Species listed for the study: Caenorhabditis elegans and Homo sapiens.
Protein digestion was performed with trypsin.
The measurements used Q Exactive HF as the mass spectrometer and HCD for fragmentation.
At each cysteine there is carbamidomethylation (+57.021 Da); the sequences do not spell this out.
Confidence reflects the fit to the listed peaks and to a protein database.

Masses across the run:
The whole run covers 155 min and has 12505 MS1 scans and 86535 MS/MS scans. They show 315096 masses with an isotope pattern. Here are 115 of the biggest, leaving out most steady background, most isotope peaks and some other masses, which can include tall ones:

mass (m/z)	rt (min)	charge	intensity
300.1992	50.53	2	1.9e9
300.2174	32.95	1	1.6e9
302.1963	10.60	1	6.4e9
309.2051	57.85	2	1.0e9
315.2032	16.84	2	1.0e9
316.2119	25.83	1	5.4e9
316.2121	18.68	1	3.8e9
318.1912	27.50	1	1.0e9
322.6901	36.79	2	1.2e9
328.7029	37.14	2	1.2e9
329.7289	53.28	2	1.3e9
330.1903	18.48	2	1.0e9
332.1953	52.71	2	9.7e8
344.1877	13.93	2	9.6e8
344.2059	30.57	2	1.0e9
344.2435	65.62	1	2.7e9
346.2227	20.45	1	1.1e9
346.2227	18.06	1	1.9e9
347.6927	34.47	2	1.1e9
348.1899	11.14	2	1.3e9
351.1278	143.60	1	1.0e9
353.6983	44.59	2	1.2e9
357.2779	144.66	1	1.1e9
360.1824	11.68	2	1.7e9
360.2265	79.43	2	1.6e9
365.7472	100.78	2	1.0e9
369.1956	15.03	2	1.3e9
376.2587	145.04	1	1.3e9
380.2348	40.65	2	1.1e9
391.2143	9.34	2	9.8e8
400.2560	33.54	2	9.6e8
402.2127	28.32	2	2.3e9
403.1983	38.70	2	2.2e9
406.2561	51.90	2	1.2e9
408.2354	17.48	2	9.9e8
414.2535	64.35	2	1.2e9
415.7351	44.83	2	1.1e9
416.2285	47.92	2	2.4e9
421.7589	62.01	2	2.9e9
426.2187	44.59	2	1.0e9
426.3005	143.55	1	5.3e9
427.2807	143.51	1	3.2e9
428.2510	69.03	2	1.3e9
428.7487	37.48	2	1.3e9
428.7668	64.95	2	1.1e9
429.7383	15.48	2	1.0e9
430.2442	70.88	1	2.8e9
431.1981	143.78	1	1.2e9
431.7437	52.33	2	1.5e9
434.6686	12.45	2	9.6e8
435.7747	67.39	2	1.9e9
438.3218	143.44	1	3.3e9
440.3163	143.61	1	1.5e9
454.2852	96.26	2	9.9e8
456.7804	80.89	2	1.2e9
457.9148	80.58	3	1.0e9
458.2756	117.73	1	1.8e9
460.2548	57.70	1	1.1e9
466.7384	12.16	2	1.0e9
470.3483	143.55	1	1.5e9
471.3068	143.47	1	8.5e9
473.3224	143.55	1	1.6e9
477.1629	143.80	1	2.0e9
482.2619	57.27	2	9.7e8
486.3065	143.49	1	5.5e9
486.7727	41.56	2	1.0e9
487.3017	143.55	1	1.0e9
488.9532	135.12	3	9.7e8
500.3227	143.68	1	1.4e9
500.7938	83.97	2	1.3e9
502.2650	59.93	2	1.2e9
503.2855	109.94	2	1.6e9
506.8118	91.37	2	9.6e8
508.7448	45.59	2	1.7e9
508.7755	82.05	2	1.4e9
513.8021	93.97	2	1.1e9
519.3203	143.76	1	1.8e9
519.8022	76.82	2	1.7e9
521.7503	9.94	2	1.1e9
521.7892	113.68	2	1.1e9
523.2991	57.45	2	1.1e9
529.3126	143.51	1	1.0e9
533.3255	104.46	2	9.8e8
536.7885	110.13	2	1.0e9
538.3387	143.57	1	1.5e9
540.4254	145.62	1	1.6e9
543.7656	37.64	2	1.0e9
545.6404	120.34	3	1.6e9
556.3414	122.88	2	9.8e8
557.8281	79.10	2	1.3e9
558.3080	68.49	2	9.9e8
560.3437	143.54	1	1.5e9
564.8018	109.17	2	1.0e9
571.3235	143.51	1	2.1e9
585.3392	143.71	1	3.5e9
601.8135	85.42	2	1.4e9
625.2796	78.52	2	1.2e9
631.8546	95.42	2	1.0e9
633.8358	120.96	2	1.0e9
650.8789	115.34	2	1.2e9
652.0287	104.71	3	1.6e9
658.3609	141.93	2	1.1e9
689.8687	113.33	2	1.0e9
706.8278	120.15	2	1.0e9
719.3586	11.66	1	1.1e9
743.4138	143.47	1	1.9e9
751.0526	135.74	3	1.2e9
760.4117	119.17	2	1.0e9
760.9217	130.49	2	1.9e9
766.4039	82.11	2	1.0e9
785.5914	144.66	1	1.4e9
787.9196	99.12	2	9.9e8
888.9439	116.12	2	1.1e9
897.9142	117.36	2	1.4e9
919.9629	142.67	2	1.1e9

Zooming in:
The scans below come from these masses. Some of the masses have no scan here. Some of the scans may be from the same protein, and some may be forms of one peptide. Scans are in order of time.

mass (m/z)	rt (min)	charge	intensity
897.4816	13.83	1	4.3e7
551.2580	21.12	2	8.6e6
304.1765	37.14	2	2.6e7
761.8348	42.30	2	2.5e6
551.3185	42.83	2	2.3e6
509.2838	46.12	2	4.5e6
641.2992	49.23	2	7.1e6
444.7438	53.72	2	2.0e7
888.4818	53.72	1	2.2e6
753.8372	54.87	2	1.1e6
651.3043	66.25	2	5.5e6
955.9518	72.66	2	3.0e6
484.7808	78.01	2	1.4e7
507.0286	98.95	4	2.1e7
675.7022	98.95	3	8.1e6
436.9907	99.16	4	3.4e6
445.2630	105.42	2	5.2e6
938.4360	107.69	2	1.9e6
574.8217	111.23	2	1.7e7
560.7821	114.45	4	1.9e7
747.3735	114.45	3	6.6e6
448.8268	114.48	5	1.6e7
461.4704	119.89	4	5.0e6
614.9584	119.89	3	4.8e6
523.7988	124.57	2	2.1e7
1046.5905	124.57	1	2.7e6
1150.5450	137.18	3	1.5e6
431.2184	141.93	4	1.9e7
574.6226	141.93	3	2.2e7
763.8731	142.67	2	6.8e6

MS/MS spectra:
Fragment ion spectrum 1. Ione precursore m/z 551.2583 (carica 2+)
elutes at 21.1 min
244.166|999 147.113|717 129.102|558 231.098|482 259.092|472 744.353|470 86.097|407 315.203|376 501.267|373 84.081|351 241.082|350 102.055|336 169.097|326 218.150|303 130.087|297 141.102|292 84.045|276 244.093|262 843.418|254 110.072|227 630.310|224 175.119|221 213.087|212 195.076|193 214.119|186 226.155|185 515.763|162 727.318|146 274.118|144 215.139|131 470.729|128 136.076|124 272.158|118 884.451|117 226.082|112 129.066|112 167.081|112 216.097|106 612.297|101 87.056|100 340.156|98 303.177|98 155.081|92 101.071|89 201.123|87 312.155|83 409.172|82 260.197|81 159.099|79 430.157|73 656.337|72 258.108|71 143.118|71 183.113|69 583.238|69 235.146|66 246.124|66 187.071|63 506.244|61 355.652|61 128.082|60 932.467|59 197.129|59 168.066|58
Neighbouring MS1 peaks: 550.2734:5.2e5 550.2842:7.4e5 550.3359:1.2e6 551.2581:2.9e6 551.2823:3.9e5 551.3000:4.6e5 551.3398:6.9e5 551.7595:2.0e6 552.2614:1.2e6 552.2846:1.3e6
ID: EEVNEGEAPK, probability 99%
Source protein: Actin-related protein 4 (swsn-6, Q9N4N4)
Assignments: 84.045: imm E-H2O, 84.081: imm K-NH3, 87.056: imm N, 102.055: a1, 129.102: y1-H2O, 130.087: y1-NH3, 141.102: internal AP-CO, 147.113: y1, 169.097: internal AP, 187.071: internal EG, 214.119: internal VN, 216.097: internal NE-CO, 226.082: internal NE-H2O, 226.155: y2-H2O, 231.098: a2, 241.082: b2-H2O, 244.093: internal NE, 244.166: y2, 258.108: internal GEA, 259.092: b2, 315.203: y3, 430.157: internal NEGE, 501.267: y5, 583.238: b5-H2O, 612.297: y6-H2O, 630.310: y6, 744.353: y7, 843.418: y8

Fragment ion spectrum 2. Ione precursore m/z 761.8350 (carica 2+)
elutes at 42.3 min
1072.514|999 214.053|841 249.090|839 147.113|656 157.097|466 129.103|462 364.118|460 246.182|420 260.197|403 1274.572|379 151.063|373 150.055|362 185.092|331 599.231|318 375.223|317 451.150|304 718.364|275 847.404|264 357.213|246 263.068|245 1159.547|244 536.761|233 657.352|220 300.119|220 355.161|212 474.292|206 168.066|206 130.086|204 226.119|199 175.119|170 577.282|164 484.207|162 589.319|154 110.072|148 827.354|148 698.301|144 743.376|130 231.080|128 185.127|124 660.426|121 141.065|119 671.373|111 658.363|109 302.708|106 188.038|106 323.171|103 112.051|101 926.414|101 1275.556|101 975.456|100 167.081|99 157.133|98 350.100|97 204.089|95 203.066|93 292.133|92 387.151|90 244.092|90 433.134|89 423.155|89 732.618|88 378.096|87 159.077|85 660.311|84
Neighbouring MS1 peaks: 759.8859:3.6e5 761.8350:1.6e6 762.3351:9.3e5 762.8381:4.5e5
ID: TM(ox)DSPQEEDVEVK, probability 99%
Source protein: Putative choline-phosphate cytidylyltransferase (pcyt-1, P49583)
Assignments: 129.103: y1-H2O, 130.086: y1-NH3, 147.113: y1, 185.092: b2-CH4SO, 203.066: internal DS, 226.119: internal PQ, 231.080: b2-H2O, 246.182: y2, 249.090: b2, 263.068: internal M(ox)D, 300.119: b3-CH4SO, 350.100: internal M(ox)DS, 355.161: internal PQE, 357.213: y3-H2O, 364.118: b3, 375.223: y3, 387.151: b4-CH4SO, 423.155: a4, 433.134: b4-H2O, 451.150: b4, 474.292: y4, 484.207: b5-CH4SO, 536.761: y9^2+, 589.319: y5, 599.231: internal PQEED, 698.301: internal PQEEDV, 718.364: y6, 847.404: y7, 975.456: y8, 1072.514: y9, 1159.547: y10, 1274.572: y11

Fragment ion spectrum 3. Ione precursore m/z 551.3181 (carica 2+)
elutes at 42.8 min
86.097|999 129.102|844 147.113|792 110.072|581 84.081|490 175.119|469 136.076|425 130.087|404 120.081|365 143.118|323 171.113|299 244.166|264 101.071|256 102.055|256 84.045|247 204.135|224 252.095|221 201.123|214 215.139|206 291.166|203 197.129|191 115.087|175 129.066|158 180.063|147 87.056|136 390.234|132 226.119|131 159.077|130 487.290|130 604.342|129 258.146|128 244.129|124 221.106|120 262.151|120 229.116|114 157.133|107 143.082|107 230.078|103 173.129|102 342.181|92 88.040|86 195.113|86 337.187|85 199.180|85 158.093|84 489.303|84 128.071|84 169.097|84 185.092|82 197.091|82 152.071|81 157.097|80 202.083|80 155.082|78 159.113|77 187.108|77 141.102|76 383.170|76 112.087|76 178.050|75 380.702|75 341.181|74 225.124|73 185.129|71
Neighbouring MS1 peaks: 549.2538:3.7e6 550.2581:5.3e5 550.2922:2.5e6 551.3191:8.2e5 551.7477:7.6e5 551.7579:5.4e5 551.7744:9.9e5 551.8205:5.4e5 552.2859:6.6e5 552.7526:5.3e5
ID: VASNQLVVSGK, probability 99%
Source protein: Tr-type G domain-containing protein (hbs-1, P90922)
Assignments: 84.045: imm Q-NH3, 84.081: imm K-NH3, 86.097: imm L/I, 87.056: imm N, 101.071: imm Q, 129.102: y1-H2O, 130.087: y1-NH3, 143.118: a2, 147.113: y1, 171.113: b2, 187.108: y2-NH3, 204.135: y2, 226.119: internal VSG-H2O, 244.129: internal VSG, 258.146: b3, 291.166: y3, 390.234: y4, 489.303: y5

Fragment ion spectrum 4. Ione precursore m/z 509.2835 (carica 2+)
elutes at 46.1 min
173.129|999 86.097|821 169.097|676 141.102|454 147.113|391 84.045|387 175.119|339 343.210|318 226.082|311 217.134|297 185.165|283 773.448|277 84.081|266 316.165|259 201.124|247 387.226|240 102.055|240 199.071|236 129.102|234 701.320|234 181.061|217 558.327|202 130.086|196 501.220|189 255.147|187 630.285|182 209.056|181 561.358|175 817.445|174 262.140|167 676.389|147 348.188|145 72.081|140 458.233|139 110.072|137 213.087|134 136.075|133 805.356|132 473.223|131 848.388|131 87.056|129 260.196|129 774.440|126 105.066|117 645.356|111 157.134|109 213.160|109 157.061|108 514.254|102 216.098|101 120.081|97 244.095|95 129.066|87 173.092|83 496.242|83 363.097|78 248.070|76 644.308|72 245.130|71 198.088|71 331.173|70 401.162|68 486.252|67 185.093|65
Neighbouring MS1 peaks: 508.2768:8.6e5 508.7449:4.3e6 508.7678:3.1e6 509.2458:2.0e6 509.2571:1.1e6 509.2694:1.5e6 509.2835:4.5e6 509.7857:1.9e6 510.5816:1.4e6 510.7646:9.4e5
ID: SIATSPLNSK, probability 75%
Source protein: SLC (SoLute Carrier) homolog (CELE_F13G3.7, Q19422), if the peptide is right
Assignments: 84.081: imm K-NH3, 86.097: imm L/I, 87.056: imm N, 129.102: y1-H2O, 130.086: y1-NH3, 147.113: y1, 173.129: a2, 201.124: b2, 348.188: y3, 558.327: y5, 645.356: y6, 817.445: y8

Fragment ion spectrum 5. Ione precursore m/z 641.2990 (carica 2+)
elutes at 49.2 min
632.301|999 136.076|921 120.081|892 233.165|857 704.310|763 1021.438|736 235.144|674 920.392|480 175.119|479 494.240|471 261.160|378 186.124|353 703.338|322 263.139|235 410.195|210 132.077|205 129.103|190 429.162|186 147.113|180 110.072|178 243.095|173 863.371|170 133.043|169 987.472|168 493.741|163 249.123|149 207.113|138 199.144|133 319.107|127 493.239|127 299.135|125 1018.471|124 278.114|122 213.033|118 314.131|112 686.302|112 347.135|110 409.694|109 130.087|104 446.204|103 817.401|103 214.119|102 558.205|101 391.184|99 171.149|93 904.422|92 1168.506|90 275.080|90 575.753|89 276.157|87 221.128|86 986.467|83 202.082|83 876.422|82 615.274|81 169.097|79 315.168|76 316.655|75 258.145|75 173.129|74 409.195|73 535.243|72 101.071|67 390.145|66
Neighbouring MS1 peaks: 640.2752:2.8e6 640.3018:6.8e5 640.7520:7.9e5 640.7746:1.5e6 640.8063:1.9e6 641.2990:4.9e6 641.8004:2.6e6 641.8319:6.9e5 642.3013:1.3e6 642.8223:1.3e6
ID: IFTGCAPGSTDR, probability 99%
Source protein: Heterogeneous nuclear ribonucleoprotein K homolog (hrpk-1, P91277)
Assignments: 120.081: imm F, 133.043: imm C(cam), 169.097: internal AP, 175.119: y1, 221.128: internal FT-CO, 233.165: a2, 249.123: internal FT, 261.160: b2, 316.655: y6^2+, 319.107: internal TGC, 390.145: internal TGCA, 535.243: y5, 575.753: y11-H2O^2+, 615.274: y6-NH3, 632.301: y6, 703.338: y7, 863.371: y8, 920.392: y9, 1021.438: y10, 1168.506: y11

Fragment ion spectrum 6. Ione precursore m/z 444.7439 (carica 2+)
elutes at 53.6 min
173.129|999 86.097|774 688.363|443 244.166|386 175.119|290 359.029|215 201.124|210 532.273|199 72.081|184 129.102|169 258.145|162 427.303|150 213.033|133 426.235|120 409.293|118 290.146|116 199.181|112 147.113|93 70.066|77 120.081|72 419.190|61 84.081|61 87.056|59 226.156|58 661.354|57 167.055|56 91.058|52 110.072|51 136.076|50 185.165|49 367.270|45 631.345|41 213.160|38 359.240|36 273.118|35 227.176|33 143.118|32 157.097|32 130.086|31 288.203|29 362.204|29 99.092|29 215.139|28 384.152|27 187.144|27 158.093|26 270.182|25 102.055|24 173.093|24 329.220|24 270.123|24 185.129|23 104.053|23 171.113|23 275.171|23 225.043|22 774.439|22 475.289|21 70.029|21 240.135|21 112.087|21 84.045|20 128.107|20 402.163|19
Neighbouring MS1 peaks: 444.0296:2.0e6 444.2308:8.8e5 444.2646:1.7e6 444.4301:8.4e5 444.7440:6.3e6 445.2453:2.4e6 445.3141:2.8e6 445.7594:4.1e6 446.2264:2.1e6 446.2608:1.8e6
ID: SLGVIEDR, probability 99%
Source protein: C6 domain-containing protein (CELE_F08F1.4, A0A4V0IJ83)
Assignments: 72.081: imm V, 84.045: imm E-H2O, 86.097: imm L/I, 102.055: imm E, 112.087: imm R-NH3, 129.102: internal GV-CO, 143.118: internal LG-CO, 157.097: internal GV, 158.093: y1-NH3, 171.113: internal LG, 173.129: a2, 175.119: y1, 185.165: internal VI-CO, 201.124: b2, 213.160: internal VI, 240.135: b3-H2O, 258.145: b3, 270.182: internal LGV, 273.118: y2-NH3, 290.146: y2, 402.163: y3-NH3, 419.190: y3, 532.273: y4, 631.345: y5, 688.363: y6

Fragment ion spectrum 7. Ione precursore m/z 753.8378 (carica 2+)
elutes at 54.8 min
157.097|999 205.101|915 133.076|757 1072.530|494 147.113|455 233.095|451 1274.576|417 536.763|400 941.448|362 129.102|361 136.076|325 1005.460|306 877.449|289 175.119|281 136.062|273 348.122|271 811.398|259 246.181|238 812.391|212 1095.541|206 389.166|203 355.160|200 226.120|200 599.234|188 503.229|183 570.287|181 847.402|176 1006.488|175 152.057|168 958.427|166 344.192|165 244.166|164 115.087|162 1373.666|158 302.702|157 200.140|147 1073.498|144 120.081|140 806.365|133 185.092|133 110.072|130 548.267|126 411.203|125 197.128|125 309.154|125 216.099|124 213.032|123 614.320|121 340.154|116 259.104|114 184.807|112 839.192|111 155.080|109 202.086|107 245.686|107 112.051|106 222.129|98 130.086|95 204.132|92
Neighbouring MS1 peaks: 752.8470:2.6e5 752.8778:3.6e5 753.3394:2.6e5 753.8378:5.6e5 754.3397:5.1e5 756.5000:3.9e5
Relative to scan 2, the neutral mass is about 15.99 Da lighter. The peaks in common include that scan's y1, y2, y7, y9^2+ and y11. Moved by the same mass: that scan's b2 to 233.095, b3 to 348.122.
ID: TMDSPQEEDVEVK, probability 99%
Source protein: Putative choline-phosphate cytidylyltransferase (pcyt-1, P49583)
Assignments: 129.102: y1-H2O, 130.086: y1-NH3, 147.113: y1, 205.101: a2, 233.095: b2, 246.181: y2, 348.122: b3, 355.160: internal PQE, 536.763: y9^2+, 599.234: internal PQEED, 847.402: y7, 958.427: y8-NH3, 1274.576: y11

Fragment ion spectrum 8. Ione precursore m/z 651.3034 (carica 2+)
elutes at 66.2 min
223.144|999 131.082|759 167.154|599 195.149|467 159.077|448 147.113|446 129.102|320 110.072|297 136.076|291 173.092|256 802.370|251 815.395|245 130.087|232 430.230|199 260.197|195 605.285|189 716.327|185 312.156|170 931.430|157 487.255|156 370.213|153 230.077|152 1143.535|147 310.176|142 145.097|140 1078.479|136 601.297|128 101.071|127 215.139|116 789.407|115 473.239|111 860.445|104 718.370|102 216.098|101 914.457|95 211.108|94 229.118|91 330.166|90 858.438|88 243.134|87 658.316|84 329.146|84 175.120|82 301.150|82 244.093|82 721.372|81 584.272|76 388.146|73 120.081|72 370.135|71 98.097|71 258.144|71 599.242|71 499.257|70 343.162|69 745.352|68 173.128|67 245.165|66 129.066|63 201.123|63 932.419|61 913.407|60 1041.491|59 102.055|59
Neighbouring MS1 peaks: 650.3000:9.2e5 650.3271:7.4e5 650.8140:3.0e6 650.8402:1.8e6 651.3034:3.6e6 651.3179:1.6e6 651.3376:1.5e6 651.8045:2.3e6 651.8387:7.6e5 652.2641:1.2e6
ID: SAGGDVVDQYYK, probability 99%
Source protein: peptidylprolyl isomerase (fkb-4, Q23338)
Assignments: 101.071: imm Q, 129.102: y1-H2O, 130.087: y1-NH3, 131.082: a2, 136.076: imm Y, 147.113: y1, 159.077: b2, 216.098: b3, 230.077: internal GGD, 310.176: y2, 329.146: internal GGDV, 343.162: internal VDQ, 370.135: b5-H2O, 388.146: b5, 473.239: y3, 584.272: y4-NH3, 601.297: y4, 716.327: y5, 815.395: y6, 914.457: y7, 1143.535: y10

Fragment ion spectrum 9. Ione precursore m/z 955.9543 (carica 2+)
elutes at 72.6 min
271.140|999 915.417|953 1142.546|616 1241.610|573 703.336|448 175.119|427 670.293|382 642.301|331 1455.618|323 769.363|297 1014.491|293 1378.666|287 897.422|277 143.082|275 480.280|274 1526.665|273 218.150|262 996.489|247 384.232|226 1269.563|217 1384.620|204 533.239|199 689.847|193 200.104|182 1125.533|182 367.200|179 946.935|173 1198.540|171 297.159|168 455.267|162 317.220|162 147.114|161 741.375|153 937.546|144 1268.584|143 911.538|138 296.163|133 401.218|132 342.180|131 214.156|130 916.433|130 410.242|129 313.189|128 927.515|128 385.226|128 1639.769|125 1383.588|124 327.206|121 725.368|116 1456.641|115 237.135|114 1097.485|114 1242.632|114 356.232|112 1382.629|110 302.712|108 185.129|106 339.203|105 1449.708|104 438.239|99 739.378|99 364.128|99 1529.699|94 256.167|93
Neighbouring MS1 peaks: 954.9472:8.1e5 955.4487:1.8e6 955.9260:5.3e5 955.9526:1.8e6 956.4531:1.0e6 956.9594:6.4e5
ID: AEFNAHVQVPDSNTPER, probability 99%
Source protein: Heterogeneous nuclear ribonucleoprotein K homolog (hrpk-1, P91277)
Assignments: 175.119: y1, 237.135: internal HV, 327.206: internal VQV, 401.218: y3, 533.239: b5, 642.301: a6, 670.293: b6, 689.847: y12^2+, 703.336: y6, 769.363: b7, 897.422: b8, 915.417: y8, 996.489: b9, 1014.491: y9, 1142.546: y10, 1241.610: y11, 1378.666: y12, 1449.708: y13

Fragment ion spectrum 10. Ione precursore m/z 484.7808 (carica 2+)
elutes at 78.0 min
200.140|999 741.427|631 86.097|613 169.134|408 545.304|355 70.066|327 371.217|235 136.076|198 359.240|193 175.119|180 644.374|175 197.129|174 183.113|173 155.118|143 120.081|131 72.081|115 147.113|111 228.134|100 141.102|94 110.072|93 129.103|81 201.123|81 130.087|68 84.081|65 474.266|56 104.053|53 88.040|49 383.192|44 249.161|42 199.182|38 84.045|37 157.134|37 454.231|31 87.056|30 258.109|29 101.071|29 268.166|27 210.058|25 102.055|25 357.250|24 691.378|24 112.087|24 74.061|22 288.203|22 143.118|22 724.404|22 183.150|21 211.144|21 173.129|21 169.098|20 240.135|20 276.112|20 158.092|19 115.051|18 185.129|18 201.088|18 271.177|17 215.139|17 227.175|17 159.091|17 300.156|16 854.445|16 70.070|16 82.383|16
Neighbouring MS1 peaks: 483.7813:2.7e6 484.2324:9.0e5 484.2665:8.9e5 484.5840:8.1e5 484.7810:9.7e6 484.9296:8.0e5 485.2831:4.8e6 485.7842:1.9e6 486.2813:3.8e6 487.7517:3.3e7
ID: NIPVADAIR, probability 99%
Source protein: SLC (SoLute Carrier) homolog (CELE_F13G3.7, Q19422)
Assignments: 70.066: imm P, 72.081: imm V, 86.097: imm L/I, 87.056: a1, 88.040: imm D, 112.087: imm R-NH3, 157.134: internal AI-CO, 158.092: y1-NH3, 169.134: internal PV-CO, 175.119: y1, 183.150: internal IP-CO, 185.129: internal AI, 197.129: internal PV, 200.140: a2, 211.144: internal IP, 228.134: b2, 258.109: internal ADA, 268.166: internal PVA, 271.177: y2-NH3, 288.203: y2, 300.156: internal DAI, 359.240: y3, 371.217: y7^2+, 383.192: internal PVAD, 454.231: internal PVADA, 474.266: y4, 545.304: y5, 644.374: y6, 724.404: y7-NH3, 741.427: y7

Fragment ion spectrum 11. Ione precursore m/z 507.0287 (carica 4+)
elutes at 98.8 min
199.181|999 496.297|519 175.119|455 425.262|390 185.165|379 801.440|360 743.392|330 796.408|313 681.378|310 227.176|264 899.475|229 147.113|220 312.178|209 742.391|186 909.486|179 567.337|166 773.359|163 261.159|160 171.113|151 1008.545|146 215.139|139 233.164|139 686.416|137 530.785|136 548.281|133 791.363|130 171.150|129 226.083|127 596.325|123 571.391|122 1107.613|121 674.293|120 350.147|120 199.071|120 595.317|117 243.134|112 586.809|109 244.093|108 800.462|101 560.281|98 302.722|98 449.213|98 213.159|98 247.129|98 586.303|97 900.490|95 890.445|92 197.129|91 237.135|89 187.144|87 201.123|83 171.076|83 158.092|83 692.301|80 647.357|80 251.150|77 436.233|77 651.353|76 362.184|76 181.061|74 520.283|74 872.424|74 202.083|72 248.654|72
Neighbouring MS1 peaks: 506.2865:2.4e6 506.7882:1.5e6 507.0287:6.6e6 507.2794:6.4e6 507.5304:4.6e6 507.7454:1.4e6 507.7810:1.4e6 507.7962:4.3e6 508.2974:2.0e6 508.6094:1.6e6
ID: LIENPDHVVVLDNAALHR, probability 99%
Source protein: Tubulin gamma chain (tbg-1, P34475)
Assignments: 158.092: y1-NH3, 175.119: y1, 199.181: a2, 227.176: b2, 248.654: y4^2+, 312.178: y2, 350.147: internal PDH, 425.262: y3, 449.213: internal PDHV, 496.297: y4, 548.281: internal PDHVV, 567.337: y5, 681.378: y6, 796.408: y7, 909.486: y8, 1008.545: y9, 1107.613: y10

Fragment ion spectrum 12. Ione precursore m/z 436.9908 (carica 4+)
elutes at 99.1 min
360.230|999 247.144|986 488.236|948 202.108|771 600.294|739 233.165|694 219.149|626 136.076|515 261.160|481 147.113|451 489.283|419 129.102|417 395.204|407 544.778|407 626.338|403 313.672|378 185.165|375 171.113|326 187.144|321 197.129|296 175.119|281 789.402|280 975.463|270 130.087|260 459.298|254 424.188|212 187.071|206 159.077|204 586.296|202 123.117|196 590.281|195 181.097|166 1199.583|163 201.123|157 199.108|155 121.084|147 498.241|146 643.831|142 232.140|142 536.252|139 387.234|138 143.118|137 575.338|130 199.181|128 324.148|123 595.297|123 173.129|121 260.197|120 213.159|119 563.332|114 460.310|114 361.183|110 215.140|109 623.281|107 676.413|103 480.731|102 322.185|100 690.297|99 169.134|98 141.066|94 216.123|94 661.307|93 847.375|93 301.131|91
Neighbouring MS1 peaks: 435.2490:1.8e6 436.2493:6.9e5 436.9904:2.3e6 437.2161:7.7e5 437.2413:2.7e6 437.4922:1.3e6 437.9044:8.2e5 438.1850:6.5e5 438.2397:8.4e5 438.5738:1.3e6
ID: VFIVPTLGEYHEGRK, probability 99%
Source protein: Prion-like-(Q/N-rich)-domain-bearing protein (pqn-27, O02238)
Assignments: 129.102: y1-H2O, 130.087: y1-NH3, 136.076: imm Y, 143.118: internal LG-CO, 147.113: y1, 159.077: internal GE-CO, 169.134: internal VP-CO, 171.113: internal LG, 181.097: internal PT-H2O, 185.165: internal IV-CO, 187.071: internal GE, 187.144: internal TL-CO, 197.129: internal VP, 199.108: internal PT, 213.159: internal IV, 215.140: internal TL, 219.149: a2, 233.165: internal FI-CO, 247.144: b2, 261.160: internal FI, 301.131: internal YH, 313.672: y5^2+, 360.230: b3, 395.204: y6^2+, 459.298: b4, 488.236: y8^2+, 489.283: y4, 544.778: y9^2+, 586.296: y10-H2O^2+, 595.297: y10^2+, 626.338: y5, 643.831: y11^2+, 789.402: y6, 975.463: y8

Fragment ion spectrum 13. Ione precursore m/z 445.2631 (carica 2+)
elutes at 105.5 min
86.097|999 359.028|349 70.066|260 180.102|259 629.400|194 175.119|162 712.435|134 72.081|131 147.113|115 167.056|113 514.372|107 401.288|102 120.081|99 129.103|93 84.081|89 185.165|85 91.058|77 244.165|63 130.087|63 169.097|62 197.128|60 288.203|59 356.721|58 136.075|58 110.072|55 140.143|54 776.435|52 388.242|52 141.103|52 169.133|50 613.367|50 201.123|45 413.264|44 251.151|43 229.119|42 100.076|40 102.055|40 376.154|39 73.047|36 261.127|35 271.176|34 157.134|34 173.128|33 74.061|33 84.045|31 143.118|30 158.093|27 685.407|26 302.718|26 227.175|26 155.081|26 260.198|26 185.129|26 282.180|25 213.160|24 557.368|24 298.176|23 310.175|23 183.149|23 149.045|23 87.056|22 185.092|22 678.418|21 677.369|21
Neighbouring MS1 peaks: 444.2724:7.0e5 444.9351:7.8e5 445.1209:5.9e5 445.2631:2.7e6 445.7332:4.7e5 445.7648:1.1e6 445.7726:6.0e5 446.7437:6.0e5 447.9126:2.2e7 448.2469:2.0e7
ID: IM(ox)DIIIR, probability 95%
Source protein: Tubulin gamma chain (tbg-1, P34475) (or a close relative)
Assignments: 86.097: imm L/I, 158.093: y1-NH3, 175.119: y1, 197.128: b2-CH4SO, 261.127: b2, 271.176: y2-NH3, 288.203: y2, 376.154: b3, 401.288: y3, 413.264: precursor-CH4SO^2+, 514.372: y4, 629.400: y5, 712.435: y6-CH4SO, 776.435: y6

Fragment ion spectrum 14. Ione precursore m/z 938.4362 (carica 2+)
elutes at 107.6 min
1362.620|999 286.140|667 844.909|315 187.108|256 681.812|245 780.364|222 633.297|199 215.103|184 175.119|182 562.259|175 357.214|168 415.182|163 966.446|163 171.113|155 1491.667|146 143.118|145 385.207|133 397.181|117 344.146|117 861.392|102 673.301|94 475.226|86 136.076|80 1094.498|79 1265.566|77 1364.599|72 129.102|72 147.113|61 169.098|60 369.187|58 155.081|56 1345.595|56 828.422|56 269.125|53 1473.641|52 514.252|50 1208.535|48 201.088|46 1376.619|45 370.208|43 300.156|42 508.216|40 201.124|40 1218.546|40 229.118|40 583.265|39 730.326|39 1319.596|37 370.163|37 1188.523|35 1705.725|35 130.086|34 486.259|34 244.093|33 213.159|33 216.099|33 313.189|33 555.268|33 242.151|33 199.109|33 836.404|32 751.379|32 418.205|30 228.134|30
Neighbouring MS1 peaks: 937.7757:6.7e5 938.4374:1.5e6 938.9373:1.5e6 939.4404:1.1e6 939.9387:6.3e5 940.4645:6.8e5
ID: AVDVEPGNQWFASGGADR, probability 99%
Source protein: Pleiotropic regulator 1 (plrg-1, G5EEL2)
Assignments: 143.118: a2, 155.081: internal PG, 171.113: b2, 175.119: y1, 187.108: internal VD-CO, 201.124: internal VE-CO, 215.103: internal VD, 216.099: internal ASG, 229.118: internal VE, 244.093: internal GAD, 269.125: internal PGN, 286.140: b3, 344.146: internal DVE, 357.214: a4, 385.207: b4, 397.181: internal PGNQ, 418.205: y4, 475.226: y5, 486.259: a5, 514.252: b5, 562.259: y6, 583.265: internal PGNQW, 633.297: y7, 673.301: y13-NH3^2+, 681.812: y13^2+, 730.326: internal PGNQWF, 780.364: y8, 966.446: y9, 1094.498: y10, 1208.535: y11, 1265.566: y12, 1345.595: y13-NH3, 1362.620: y13, 1473.641: y14-H2O, 1491.667: y14

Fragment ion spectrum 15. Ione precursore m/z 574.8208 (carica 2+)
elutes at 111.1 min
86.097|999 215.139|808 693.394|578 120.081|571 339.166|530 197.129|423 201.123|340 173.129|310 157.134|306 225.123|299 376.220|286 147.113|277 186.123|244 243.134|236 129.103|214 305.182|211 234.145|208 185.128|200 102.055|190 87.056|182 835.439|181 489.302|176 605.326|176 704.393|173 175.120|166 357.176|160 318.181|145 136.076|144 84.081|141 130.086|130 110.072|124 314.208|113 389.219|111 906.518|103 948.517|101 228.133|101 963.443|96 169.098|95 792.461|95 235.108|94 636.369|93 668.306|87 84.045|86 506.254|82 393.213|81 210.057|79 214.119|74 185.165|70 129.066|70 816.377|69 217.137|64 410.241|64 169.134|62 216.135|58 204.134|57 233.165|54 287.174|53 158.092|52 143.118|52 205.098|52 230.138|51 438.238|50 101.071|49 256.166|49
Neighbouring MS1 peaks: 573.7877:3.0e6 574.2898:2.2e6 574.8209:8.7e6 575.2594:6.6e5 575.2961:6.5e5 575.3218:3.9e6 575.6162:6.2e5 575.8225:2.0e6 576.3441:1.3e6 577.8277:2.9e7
ID: ELNVGFLAASK, probability 99%
Source protein: Putative choline-phosphate cytidylyltransferase (pcyt-1, P49583)
Assignments: 84.045: imm E-H2O, 84.081: imm K-NH3, 86.097: imm L/I, 87.056: imm N, 102.055: a1, 120.081: imm F, 129.103: y1-H2O, 130.086: y1-NH3, 147.113: y1, 157.134: internal LA-CO, 185.128: internal LA, 186.123: internal NV-CO, 205.098: internal GF, 214.119: internal NV, 215.139: a2, 216.135: y2-H2O, 225.123: b2-H2O, 228.133: internal LN, 234.145: y2, 243.134: b2, 256.166: internal LAA, 287.174: y3-H2O, 305.182: y3, 318.181: internal GFL, 339.166: b3-H2O, 357.176: b3, 376.220: y4, 389.219: internal GFLA, 438.238: b4-H2O, 489.302: y5, 636.369: y6, 693.394: y7, 792.461: y8
Probably mixed in: SLLMVVETTR (2+, m/z 574.82): 175.120: y1, 201.123: b2, 314.208: b3, 506.254: y4, 605.326: y5, 704.393: y6, 835.439: y7, 948.517: y8

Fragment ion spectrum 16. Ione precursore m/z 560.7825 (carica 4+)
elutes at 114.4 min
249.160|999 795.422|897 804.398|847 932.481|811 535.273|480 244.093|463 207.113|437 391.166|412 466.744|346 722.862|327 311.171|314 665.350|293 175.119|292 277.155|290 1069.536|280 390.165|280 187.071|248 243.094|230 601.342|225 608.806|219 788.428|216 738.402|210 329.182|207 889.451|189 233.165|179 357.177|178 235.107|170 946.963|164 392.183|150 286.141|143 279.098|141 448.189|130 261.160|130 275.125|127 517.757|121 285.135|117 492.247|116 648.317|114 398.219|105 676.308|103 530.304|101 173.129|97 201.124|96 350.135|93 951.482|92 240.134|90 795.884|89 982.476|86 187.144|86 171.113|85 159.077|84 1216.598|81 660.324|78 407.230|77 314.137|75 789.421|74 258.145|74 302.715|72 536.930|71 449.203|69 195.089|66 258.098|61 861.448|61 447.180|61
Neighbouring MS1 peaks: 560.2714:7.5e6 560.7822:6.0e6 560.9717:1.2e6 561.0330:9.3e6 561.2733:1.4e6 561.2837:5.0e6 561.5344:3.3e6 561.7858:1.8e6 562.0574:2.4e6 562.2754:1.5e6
ID: IYADGIYDLFHHGHANQLR, probability 99%
Source protein: Putative choline-phosphate cytidylyltransferase (pcyt-1, P49583)
Assignments: 159.077: internal AD-CO, 171.113: internal GI, 175.119: y1, 187.071: internal AD, 195.089: internal HG, 207.113: internal YA-CO, 233.165: internal LF-CO, 235.107: internal YA, 244.093: internal ADG, 249.160: a2, 261.160: internal LF, 275.125: internal HH, 277.155: b2, 279.098: internal YD, 285.135: internal FH, 286.141: internal DGI, 350.135: internal YAD, 357.177: internal ADGI, 392.183: internal IYD, 398.219: y7^2+, 449.203: internal DGIY, 466.744: y8^2+, 530.304: y4, 535.273: y9^2+, 601.342: y5, 608.806: y10^2+, 665.350: y11^2+, 722.862: y12^2+, 738.402: y6, 795.422: y7, 795.884: y13-NH3^2+, 804.398: y13^2+, 889.451: y15^2+, 932.481: y8, 946.963: y16^2+, 982.476: y17^2+, 1069.536: y9, 1216.598: y10

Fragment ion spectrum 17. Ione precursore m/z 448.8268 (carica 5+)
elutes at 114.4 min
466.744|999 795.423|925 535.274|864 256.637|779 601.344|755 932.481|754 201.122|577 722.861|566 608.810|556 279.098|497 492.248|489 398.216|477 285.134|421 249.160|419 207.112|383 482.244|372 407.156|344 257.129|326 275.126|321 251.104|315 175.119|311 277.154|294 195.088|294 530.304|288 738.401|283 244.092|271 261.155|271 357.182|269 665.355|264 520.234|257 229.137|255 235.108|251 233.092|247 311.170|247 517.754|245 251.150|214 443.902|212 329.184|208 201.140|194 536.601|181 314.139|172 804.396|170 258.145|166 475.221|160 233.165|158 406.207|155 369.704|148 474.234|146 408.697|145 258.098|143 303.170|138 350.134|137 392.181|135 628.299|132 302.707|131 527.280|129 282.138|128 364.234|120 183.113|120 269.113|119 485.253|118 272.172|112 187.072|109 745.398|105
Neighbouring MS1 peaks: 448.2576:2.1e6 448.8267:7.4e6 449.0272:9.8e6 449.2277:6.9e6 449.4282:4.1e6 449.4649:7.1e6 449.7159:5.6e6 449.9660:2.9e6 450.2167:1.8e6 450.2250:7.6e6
The same neutral mass as scan 16, at another charge and at about the same time. The peaks in common include that scan's y7^2+, y8, y8^2+, y9^2+, y10^2+, y11^2+, y12^2+ and y13^2+.
ID: IYADGIYDLFHHGHANQLR, probability 99%
Source protein: Putative choline-phosphate cytidylyltransferase (pcyt-1, P49583)
Assignments: 175.119: y1, 187.072: internal AD, 195.088: internal HG, 207.112: internal YA-CO, 235.108: internal YA, 244.092: internal ADG, 249.160: a2, 251.104: internal YD-CO, 275.126: internal HH, 277.154: b2, 279.098: internal YD, 285.134: internal FH, 350.134: internal YAD, 357.182: y9^3+, 369.704: y6^2+, 392.181: internal IYD, 398.216: y7^2+, 406.207: y10^3+, 407.156: internal YADG, 443.902: y11^3+, 466.744: y8^2+, 482.244: y12^3+, 530.304: y4, 535.274: y9^2+, 536.601: y13^3+, 601.344: y5, 608.810: y10^2+, 665.355: y11^2+, 722.861: y12^2+, 738.401: y6, 795.423: y7, 804.396: y13^2+, 932.481: y8

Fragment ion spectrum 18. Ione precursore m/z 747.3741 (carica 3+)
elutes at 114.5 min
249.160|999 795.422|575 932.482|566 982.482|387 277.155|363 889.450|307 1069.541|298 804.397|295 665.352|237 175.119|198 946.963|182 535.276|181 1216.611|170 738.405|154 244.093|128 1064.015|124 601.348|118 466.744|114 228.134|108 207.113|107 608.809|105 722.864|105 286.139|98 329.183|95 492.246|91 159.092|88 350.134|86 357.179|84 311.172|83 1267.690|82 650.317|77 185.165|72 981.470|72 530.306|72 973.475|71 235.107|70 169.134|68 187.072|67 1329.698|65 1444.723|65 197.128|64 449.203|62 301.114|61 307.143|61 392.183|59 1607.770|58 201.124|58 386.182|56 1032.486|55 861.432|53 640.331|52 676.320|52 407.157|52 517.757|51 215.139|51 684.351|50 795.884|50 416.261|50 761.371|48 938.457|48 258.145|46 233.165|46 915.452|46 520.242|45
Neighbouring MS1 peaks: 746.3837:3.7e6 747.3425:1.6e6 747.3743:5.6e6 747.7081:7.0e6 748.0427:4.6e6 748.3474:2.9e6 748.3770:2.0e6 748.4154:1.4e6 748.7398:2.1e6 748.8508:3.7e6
Same neutral mass as scan 16, in a different charge state and at about the same time. The peaks in common include scan 16's y10, y10^2+, y11^2+, y12^2+, y13^2+, y15^2+, y16^2+ and y17^2+.
ID: IYADGIYDLFHHGHANQLR, probability 99%
Source protein: Putative choline-phosphate cytidylyltransferase (pcyt-1, P49583)
Assignments: 175.119: y1, 187.072: internal AD, 207.113: internal YA-CO, 235.107: internal YA, 244.093: internal ADG, 249.160: a2, 277.155: b2, 286.139: internal DGI, 350.134: internal YAD, 357.179: internal ADGI, 392.183: internal IYD, 407.157: internal YADG, 416.261: y3, 449.203: internal DGIY, 466.744: y8^2+, 492.246: a5, 520.242: b5, 530.306: y4, 535.276: y9^2+, 601.348: y5, 608.809: y10^2+, 665.352: y11^2+, 722.864: y12^2+, 738.405: y6, 795.422: y7, 795.884: y13-NH3^2+, 804.397: y13^2+, 889.450: y15^2+, 915.452: y8-NH3, 932.482: y8, 938.457: y16-NH3^2+, 946.963: y16^2+, 973.475: y17-H2O^2+, 982.482: y17^2+, 1064.015: y18^2+, 1069.541: y9, 1216.611: y10, 1329.698: y11, 1444.723: y12

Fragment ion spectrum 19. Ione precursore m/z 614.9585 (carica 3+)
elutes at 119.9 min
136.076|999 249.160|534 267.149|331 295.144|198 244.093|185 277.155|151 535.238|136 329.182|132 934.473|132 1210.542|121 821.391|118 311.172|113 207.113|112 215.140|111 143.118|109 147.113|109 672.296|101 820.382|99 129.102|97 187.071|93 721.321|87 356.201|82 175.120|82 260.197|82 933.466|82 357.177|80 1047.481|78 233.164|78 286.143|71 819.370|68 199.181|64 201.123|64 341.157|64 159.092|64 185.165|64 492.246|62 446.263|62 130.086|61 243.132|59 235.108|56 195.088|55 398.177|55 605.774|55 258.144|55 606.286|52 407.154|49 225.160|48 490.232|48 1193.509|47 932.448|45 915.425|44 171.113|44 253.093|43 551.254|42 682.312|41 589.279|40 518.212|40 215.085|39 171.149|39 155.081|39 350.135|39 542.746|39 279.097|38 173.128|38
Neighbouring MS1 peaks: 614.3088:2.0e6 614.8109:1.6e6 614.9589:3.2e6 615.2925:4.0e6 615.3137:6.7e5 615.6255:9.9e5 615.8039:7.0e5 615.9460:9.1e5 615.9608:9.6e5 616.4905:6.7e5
Compared with scan 17, this peptide measures about 397.24 Da lighter. Recurring here: that scan's b2. Shifted by that mass, divided by the ion's charge: scan 17's y6 to 341.157 (y3 here), y7 to 398.177 (y4 here), y8 to 535.238 (y5 here), y13^2+ to 605.774 (y10^2+ here).
ID: IYADGIYDLFHHGHAN, probability 99%
Source protein: Putative choline-phosphate cytidylyltransferase (pcyt-1, P49583)
Assignments: 136.076: imm Y, 143.118: internal GI-CO, 171.113: internal GI, 187.071: y2-NH3, 195.088: internal HG, 207.113: internal YA-CO, 235.108: internal YA, 244.093: internal ADG, 249.160: a2, 277.155: b2, 279.097: internal YD, 341.157: y3, 350.135: internal YAD, 357.177: internal ADGI, 398.177: y4, 407.154: internal YADG, 518.212: y5-NH3, 535.238: y5, 605.774: y10^2+, 672.296: y6, 682.312: y12-NH3^2+, 819.370: y7, 820.382: b14^2+, 915.425: y8-NH3, 932.448: y8, 1047.481: y9, 1193.509: y10-NH3, 1210.542: y10

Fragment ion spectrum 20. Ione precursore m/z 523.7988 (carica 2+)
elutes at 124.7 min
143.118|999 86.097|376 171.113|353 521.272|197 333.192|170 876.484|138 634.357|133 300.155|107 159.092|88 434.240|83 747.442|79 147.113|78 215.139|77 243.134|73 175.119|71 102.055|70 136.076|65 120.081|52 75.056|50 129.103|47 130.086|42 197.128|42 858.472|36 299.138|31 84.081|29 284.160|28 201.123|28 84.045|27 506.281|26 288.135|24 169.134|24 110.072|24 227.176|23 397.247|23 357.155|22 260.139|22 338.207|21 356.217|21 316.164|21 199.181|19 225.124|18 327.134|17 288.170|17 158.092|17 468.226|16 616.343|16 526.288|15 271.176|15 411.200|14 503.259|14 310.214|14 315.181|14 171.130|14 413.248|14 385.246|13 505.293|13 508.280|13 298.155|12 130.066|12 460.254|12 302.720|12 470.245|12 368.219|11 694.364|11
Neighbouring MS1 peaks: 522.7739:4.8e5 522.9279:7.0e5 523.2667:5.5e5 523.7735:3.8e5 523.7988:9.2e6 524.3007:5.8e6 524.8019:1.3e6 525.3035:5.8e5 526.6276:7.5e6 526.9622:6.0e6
ID: GIELLSTWK, probability 99%
Source protein: Putative choline-phosphate cytidylyltransferase (pcyt-1, P49583)
Assignments: 84.045: imm E-H2O, 84.081: imm K-NH3, 86.097: imm L/I, 102.055: imm E, 129.103: y1-H2O, 130.086: y1-NH3, 143.118: a2, 147.113: y1, 159.092: imm W, 171.113: b2, 199.181: internal LL-CO, 201.123: internal LS, 215.139: internal IE-CO, 225.124: internal IE-H2O, 227.176: internal LL, 243.134: internal IE, 260.139: internal TW-CO, 288.135: internal TW, 300.155: b3, 315.181: y2-H2O, 316.164: y2-NH3, 333.192: y2, 338.207: internal IEL-H2O, 356.217: internal IEL, 434.240: y3, 503.259: y4-H2O, 521.272: y4, 616.343: y5-H2O, 634.357: y5, 747.442: y6, 858.472: y7-H2O, 876.484: y7

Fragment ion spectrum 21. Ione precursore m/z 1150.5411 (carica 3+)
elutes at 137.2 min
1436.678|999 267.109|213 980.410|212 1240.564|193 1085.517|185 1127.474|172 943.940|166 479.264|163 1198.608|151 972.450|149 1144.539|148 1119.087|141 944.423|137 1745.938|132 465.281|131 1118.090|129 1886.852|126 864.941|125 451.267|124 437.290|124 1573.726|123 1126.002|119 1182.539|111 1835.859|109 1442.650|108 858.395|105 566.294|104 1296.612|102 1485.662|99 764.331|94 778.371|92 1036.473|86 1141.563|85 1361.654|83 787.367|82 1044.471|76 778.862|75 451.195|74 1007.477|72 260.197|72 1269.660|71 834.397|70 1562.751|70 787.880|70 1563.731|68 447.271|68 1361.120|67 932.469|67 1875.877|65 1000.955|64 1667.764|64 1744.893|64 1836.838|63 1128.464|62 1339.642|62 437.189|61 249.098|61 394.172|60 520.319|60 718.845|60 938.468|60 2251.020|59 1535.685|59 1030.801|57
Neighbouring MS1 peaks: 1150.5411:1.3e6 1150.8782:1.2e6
ID: IVEHSYENILYSNPSEHPVLFSESSWNDR at M+1, probability 95%
Source protein: Actin-related protein 4 (swsn-6, Q9N4N4)
Assignments: 249.098: internal EH-H2O, 267.109: internal EH, 447.271: internal HPVL, 451.195: internal PSEH, 451.267: a4, 479.264: b4, 566.294: b5, 718.845: y12^2+, 764.331: y6, 778.371: y13-H2O^2+, 778.862: y13-NH3^2+, 787.367: y13^2+, 858.395: b7, 943.940: y16^2+, 972.450: b8, 980.410: y8, 1000.955: y17^2+, 1036.473: y26^3+, 1044.471: y18^2+, 1085.517: b9, 1126.002: y19^2+, 1127.474: y9, 1144.539: precursor-NH3^3+, 1182.539: y20^2+, 1198.608: b10, 1240.564: y10, 1339.642: y11, 1361.654: b11, 1436.678: y12, 1485.662: y25^2+, 1562.751: b13, 1573.726: y13, 1875.877: b16, 1886.852: y16, 2251.020: y19

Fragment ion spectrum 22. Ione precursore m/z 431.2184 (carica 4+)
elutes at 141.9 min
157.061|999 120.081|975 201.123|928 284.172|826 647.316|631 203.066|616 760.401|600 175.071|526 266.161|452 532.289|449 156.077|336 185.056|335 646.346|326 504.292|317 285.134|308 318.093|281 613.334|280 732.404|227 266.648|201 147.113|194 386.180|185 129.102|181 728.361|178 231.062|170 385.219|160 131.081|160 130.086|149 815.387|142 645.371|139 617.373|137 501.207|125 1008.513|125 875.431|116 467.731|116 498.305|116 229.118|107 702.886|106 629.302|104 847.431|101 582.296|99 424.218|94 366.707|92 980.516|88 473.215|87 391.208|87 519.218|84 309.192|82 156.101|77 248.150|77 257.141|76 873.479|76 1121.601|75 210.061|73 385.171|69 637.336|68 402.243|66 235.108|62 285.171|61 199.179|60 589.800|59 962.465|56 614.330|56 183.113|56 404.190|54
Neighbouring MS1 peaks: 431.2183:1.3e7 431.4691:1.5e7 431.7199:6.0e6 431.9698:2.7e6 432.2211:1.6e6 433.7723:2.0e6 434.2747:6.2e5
ID: SDDIIRDFIDTFHK, probability 99%
Source protein: Putative choline-phosphate cytidylyltransferase (pcyt-1, P49583)
Assignments: 120.081: imm F, 129.102: y1-H2O, 130.086: y1-NH3, 147.113: y1, 175.071: a2, 185.056: b2-H2O, 201.123: internal DI-CO, 203.066: b2, 229.118: internal DI, 231.062: internal DD, 257.141: internal FH-CO, 266.161: y2-H2O, 266.648: y4^2+, 284.172: y2, 285.134: internal FH, 318.093: b3, 385.219: internal IRD, 386.180: internal TFH, 473.215: b8-NH3^2+, 498.305: internal DIIR, 501.207: internal DTFH, 532.289: y4, 589.800: y9^2+, 629.302: y5-H2O, 637.336: y10-H2O^2+, 646.346: y10^2+, 647.316: y5, 702.886: y11^2+, 760.401: y6, 815.387: b7, 962.465: b8

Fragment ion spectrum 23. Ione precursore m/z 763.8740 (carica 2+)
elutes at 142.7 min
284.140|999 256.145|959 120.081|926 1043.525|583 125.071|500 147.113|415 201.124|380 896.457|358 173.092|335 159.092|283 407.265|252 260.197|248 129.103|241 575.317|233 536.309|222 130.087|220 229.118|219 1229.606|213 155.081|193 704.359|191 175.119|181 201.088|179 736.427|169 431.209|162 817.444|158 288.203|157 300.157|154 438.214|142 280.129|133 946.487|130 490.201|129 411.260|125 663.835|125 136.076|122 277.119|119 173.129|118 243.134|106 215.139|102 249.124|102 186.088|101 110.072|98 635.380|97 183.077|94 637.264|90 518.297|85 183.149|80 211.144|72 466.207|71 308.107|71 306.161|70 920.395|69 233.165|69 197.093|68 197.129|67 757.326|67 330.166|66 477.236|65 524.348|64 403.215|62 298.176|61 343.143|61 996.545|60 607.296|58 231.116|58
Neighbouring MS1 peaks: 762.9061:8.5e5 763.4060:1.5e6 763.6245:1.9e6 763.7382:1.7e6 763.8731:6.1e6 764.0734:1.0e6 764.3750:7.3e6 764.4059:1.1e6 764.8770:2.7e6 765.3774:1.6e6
ID: EAPWFCTVEFLK, probability 99%
Source protein: Putative choline-phosphate cytidylyltransferase (pcyt-1, P49583)
Assignments: 120.081: imm F, 129.103: y1-H2O, 130.087: y1-NH3, 147.113: y1, 159.092: imm W, 173.092: a2, 173.129: internal TV-CO, 183.077: b2-H2O, 201.088: b2, 201.124: internal TV, 229.118: internal VE, 249.124: internal EF-CO, 256.145: internal PW-CO, 260.197: y2, 277.119: internal EF, 280.129: b3-H2O, 284.140: internal PW, 308.107: internal FC, 330.166: internal TVE, 407.265: y3, 431.209: internal PWF, 466.207: b4-H2O, 477.236: internal TVEF, 490.201: internal CTVE, 518.297: y4-H2O, 536.309: y4, 635.380: y5, 663.835: y10^2+, 736.427: y6, 896.457: y7, 1043.525: y8, 1229.606: y9

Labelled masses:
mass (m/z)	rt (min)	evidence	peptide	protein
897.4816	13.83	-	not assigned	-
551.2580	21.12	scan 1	EEVNEGEAPK	swsn-6
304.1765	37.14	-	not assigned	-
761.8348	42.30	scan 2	TM(ox)DSPQEEDVEVK	pcyt-1
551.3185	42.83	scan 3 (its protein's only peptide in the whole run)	VASNQLVVSGK	hbs-1 (rests on one peptide)
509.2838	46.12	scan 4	SIATSPLNSK (uncertain)	SLC (SoLute Carrier) homolog (Q19422), if the peptide is right
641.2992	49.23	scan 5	IFTGCAPGSTDR	hrpk-1
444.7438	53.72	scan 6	SLGVIEDR	C6 domain-containing protein (A0A4V0IJ83)
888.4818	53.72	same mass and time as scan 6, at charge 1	SLGVIEDR	C6 domain-containing protein (A0A4V0IJ83)
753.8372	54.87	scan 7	TMDSPQEEDVEVK	pcyt-1
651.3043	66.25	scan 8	SAGGDVVDQYYK	fkb-4
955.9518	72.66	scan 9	AEFNAHVQVPDSNTPER	hrpk-1
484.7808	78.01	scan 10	NIPVADAIR	SLC (SoLute Carrier) homolog (Q19422)
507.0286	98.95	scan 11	LIENPDHVVVLDNAALHR	tbg-1
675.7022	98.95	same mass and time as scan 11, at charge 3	LIENPDHVVVLDNAALHR	tbg-1
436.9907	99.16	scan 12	VFIVPTLGEYHEGRK	pqn-27
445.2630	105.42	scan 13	IM(ox)DIIIR	tbg-1 (or a close relative)
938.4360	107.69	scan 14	AVDVEPGNQWFASGGADR	plrg-1
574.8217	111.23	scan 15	ELNVGFLAASK	pcyt-1
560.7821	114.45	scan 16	IYADGIYDLFHHGHANQLR	pcyt-1
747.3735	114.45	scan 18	IYADGIYDLFHHGHANQLR	pcyt-1
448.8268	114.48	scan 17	IYADGIYDLFHHGHANQLR	pcyt-1
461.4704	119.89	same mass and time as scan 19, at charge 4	IYADGIYDLFHHGHAN	pcyt-1
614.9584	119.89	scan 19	IYADGIYDLFHHGHAN	pcyt-1
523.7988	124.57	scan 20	GIELLSTWK	pcyt-1
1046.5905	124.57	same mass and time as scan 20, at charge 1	GIELLSTWK	pcyt-1
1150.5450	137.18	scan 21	IVEHSYENILYSNPSEHPVLFSESSWNDR at M+1	swsn-6
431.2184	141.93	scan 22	SDDIIRDFIDTFHK	pcyt-1
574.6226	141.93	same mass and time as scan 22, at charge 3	SDDIIRDFIDTFHK	pcyt-1
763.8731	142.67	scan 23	EAPWFCTVEFLK	pcyt-1

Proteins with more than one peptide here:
- Scans 1 and 21: 2 peptides of Actin-related protein 4 (swsn-6, Q9N4N4). These scans cover residues 108-136 and 233-242 of its 436 residues.
- Scans 2, 7, 15, 16, 17, 18, 19, 20, 22 and 23: 7 peptides of Putative choline-phosphate cytidylyltransferase (pcyt-1, P49583). These scans cover residues 15-27, 83-101, 152-163, 233-243, 257-265 and 268-281 of its 362 residues.
- Scans 5 and 9: 2 peptides of Heterogeneous nuclear ribonucleoprotein K homolog (hrpk-1, P91277). These scans cover residues 77-93 and 160-171 of its 397 residues.
- Scans 11 and 13: 2 peptides of Tubulin gamma chain (tbg-1, P34475). These scans cover residues 120-126 and 197-214 of its 444 residues. 1 of the peptides could also come from a close relative.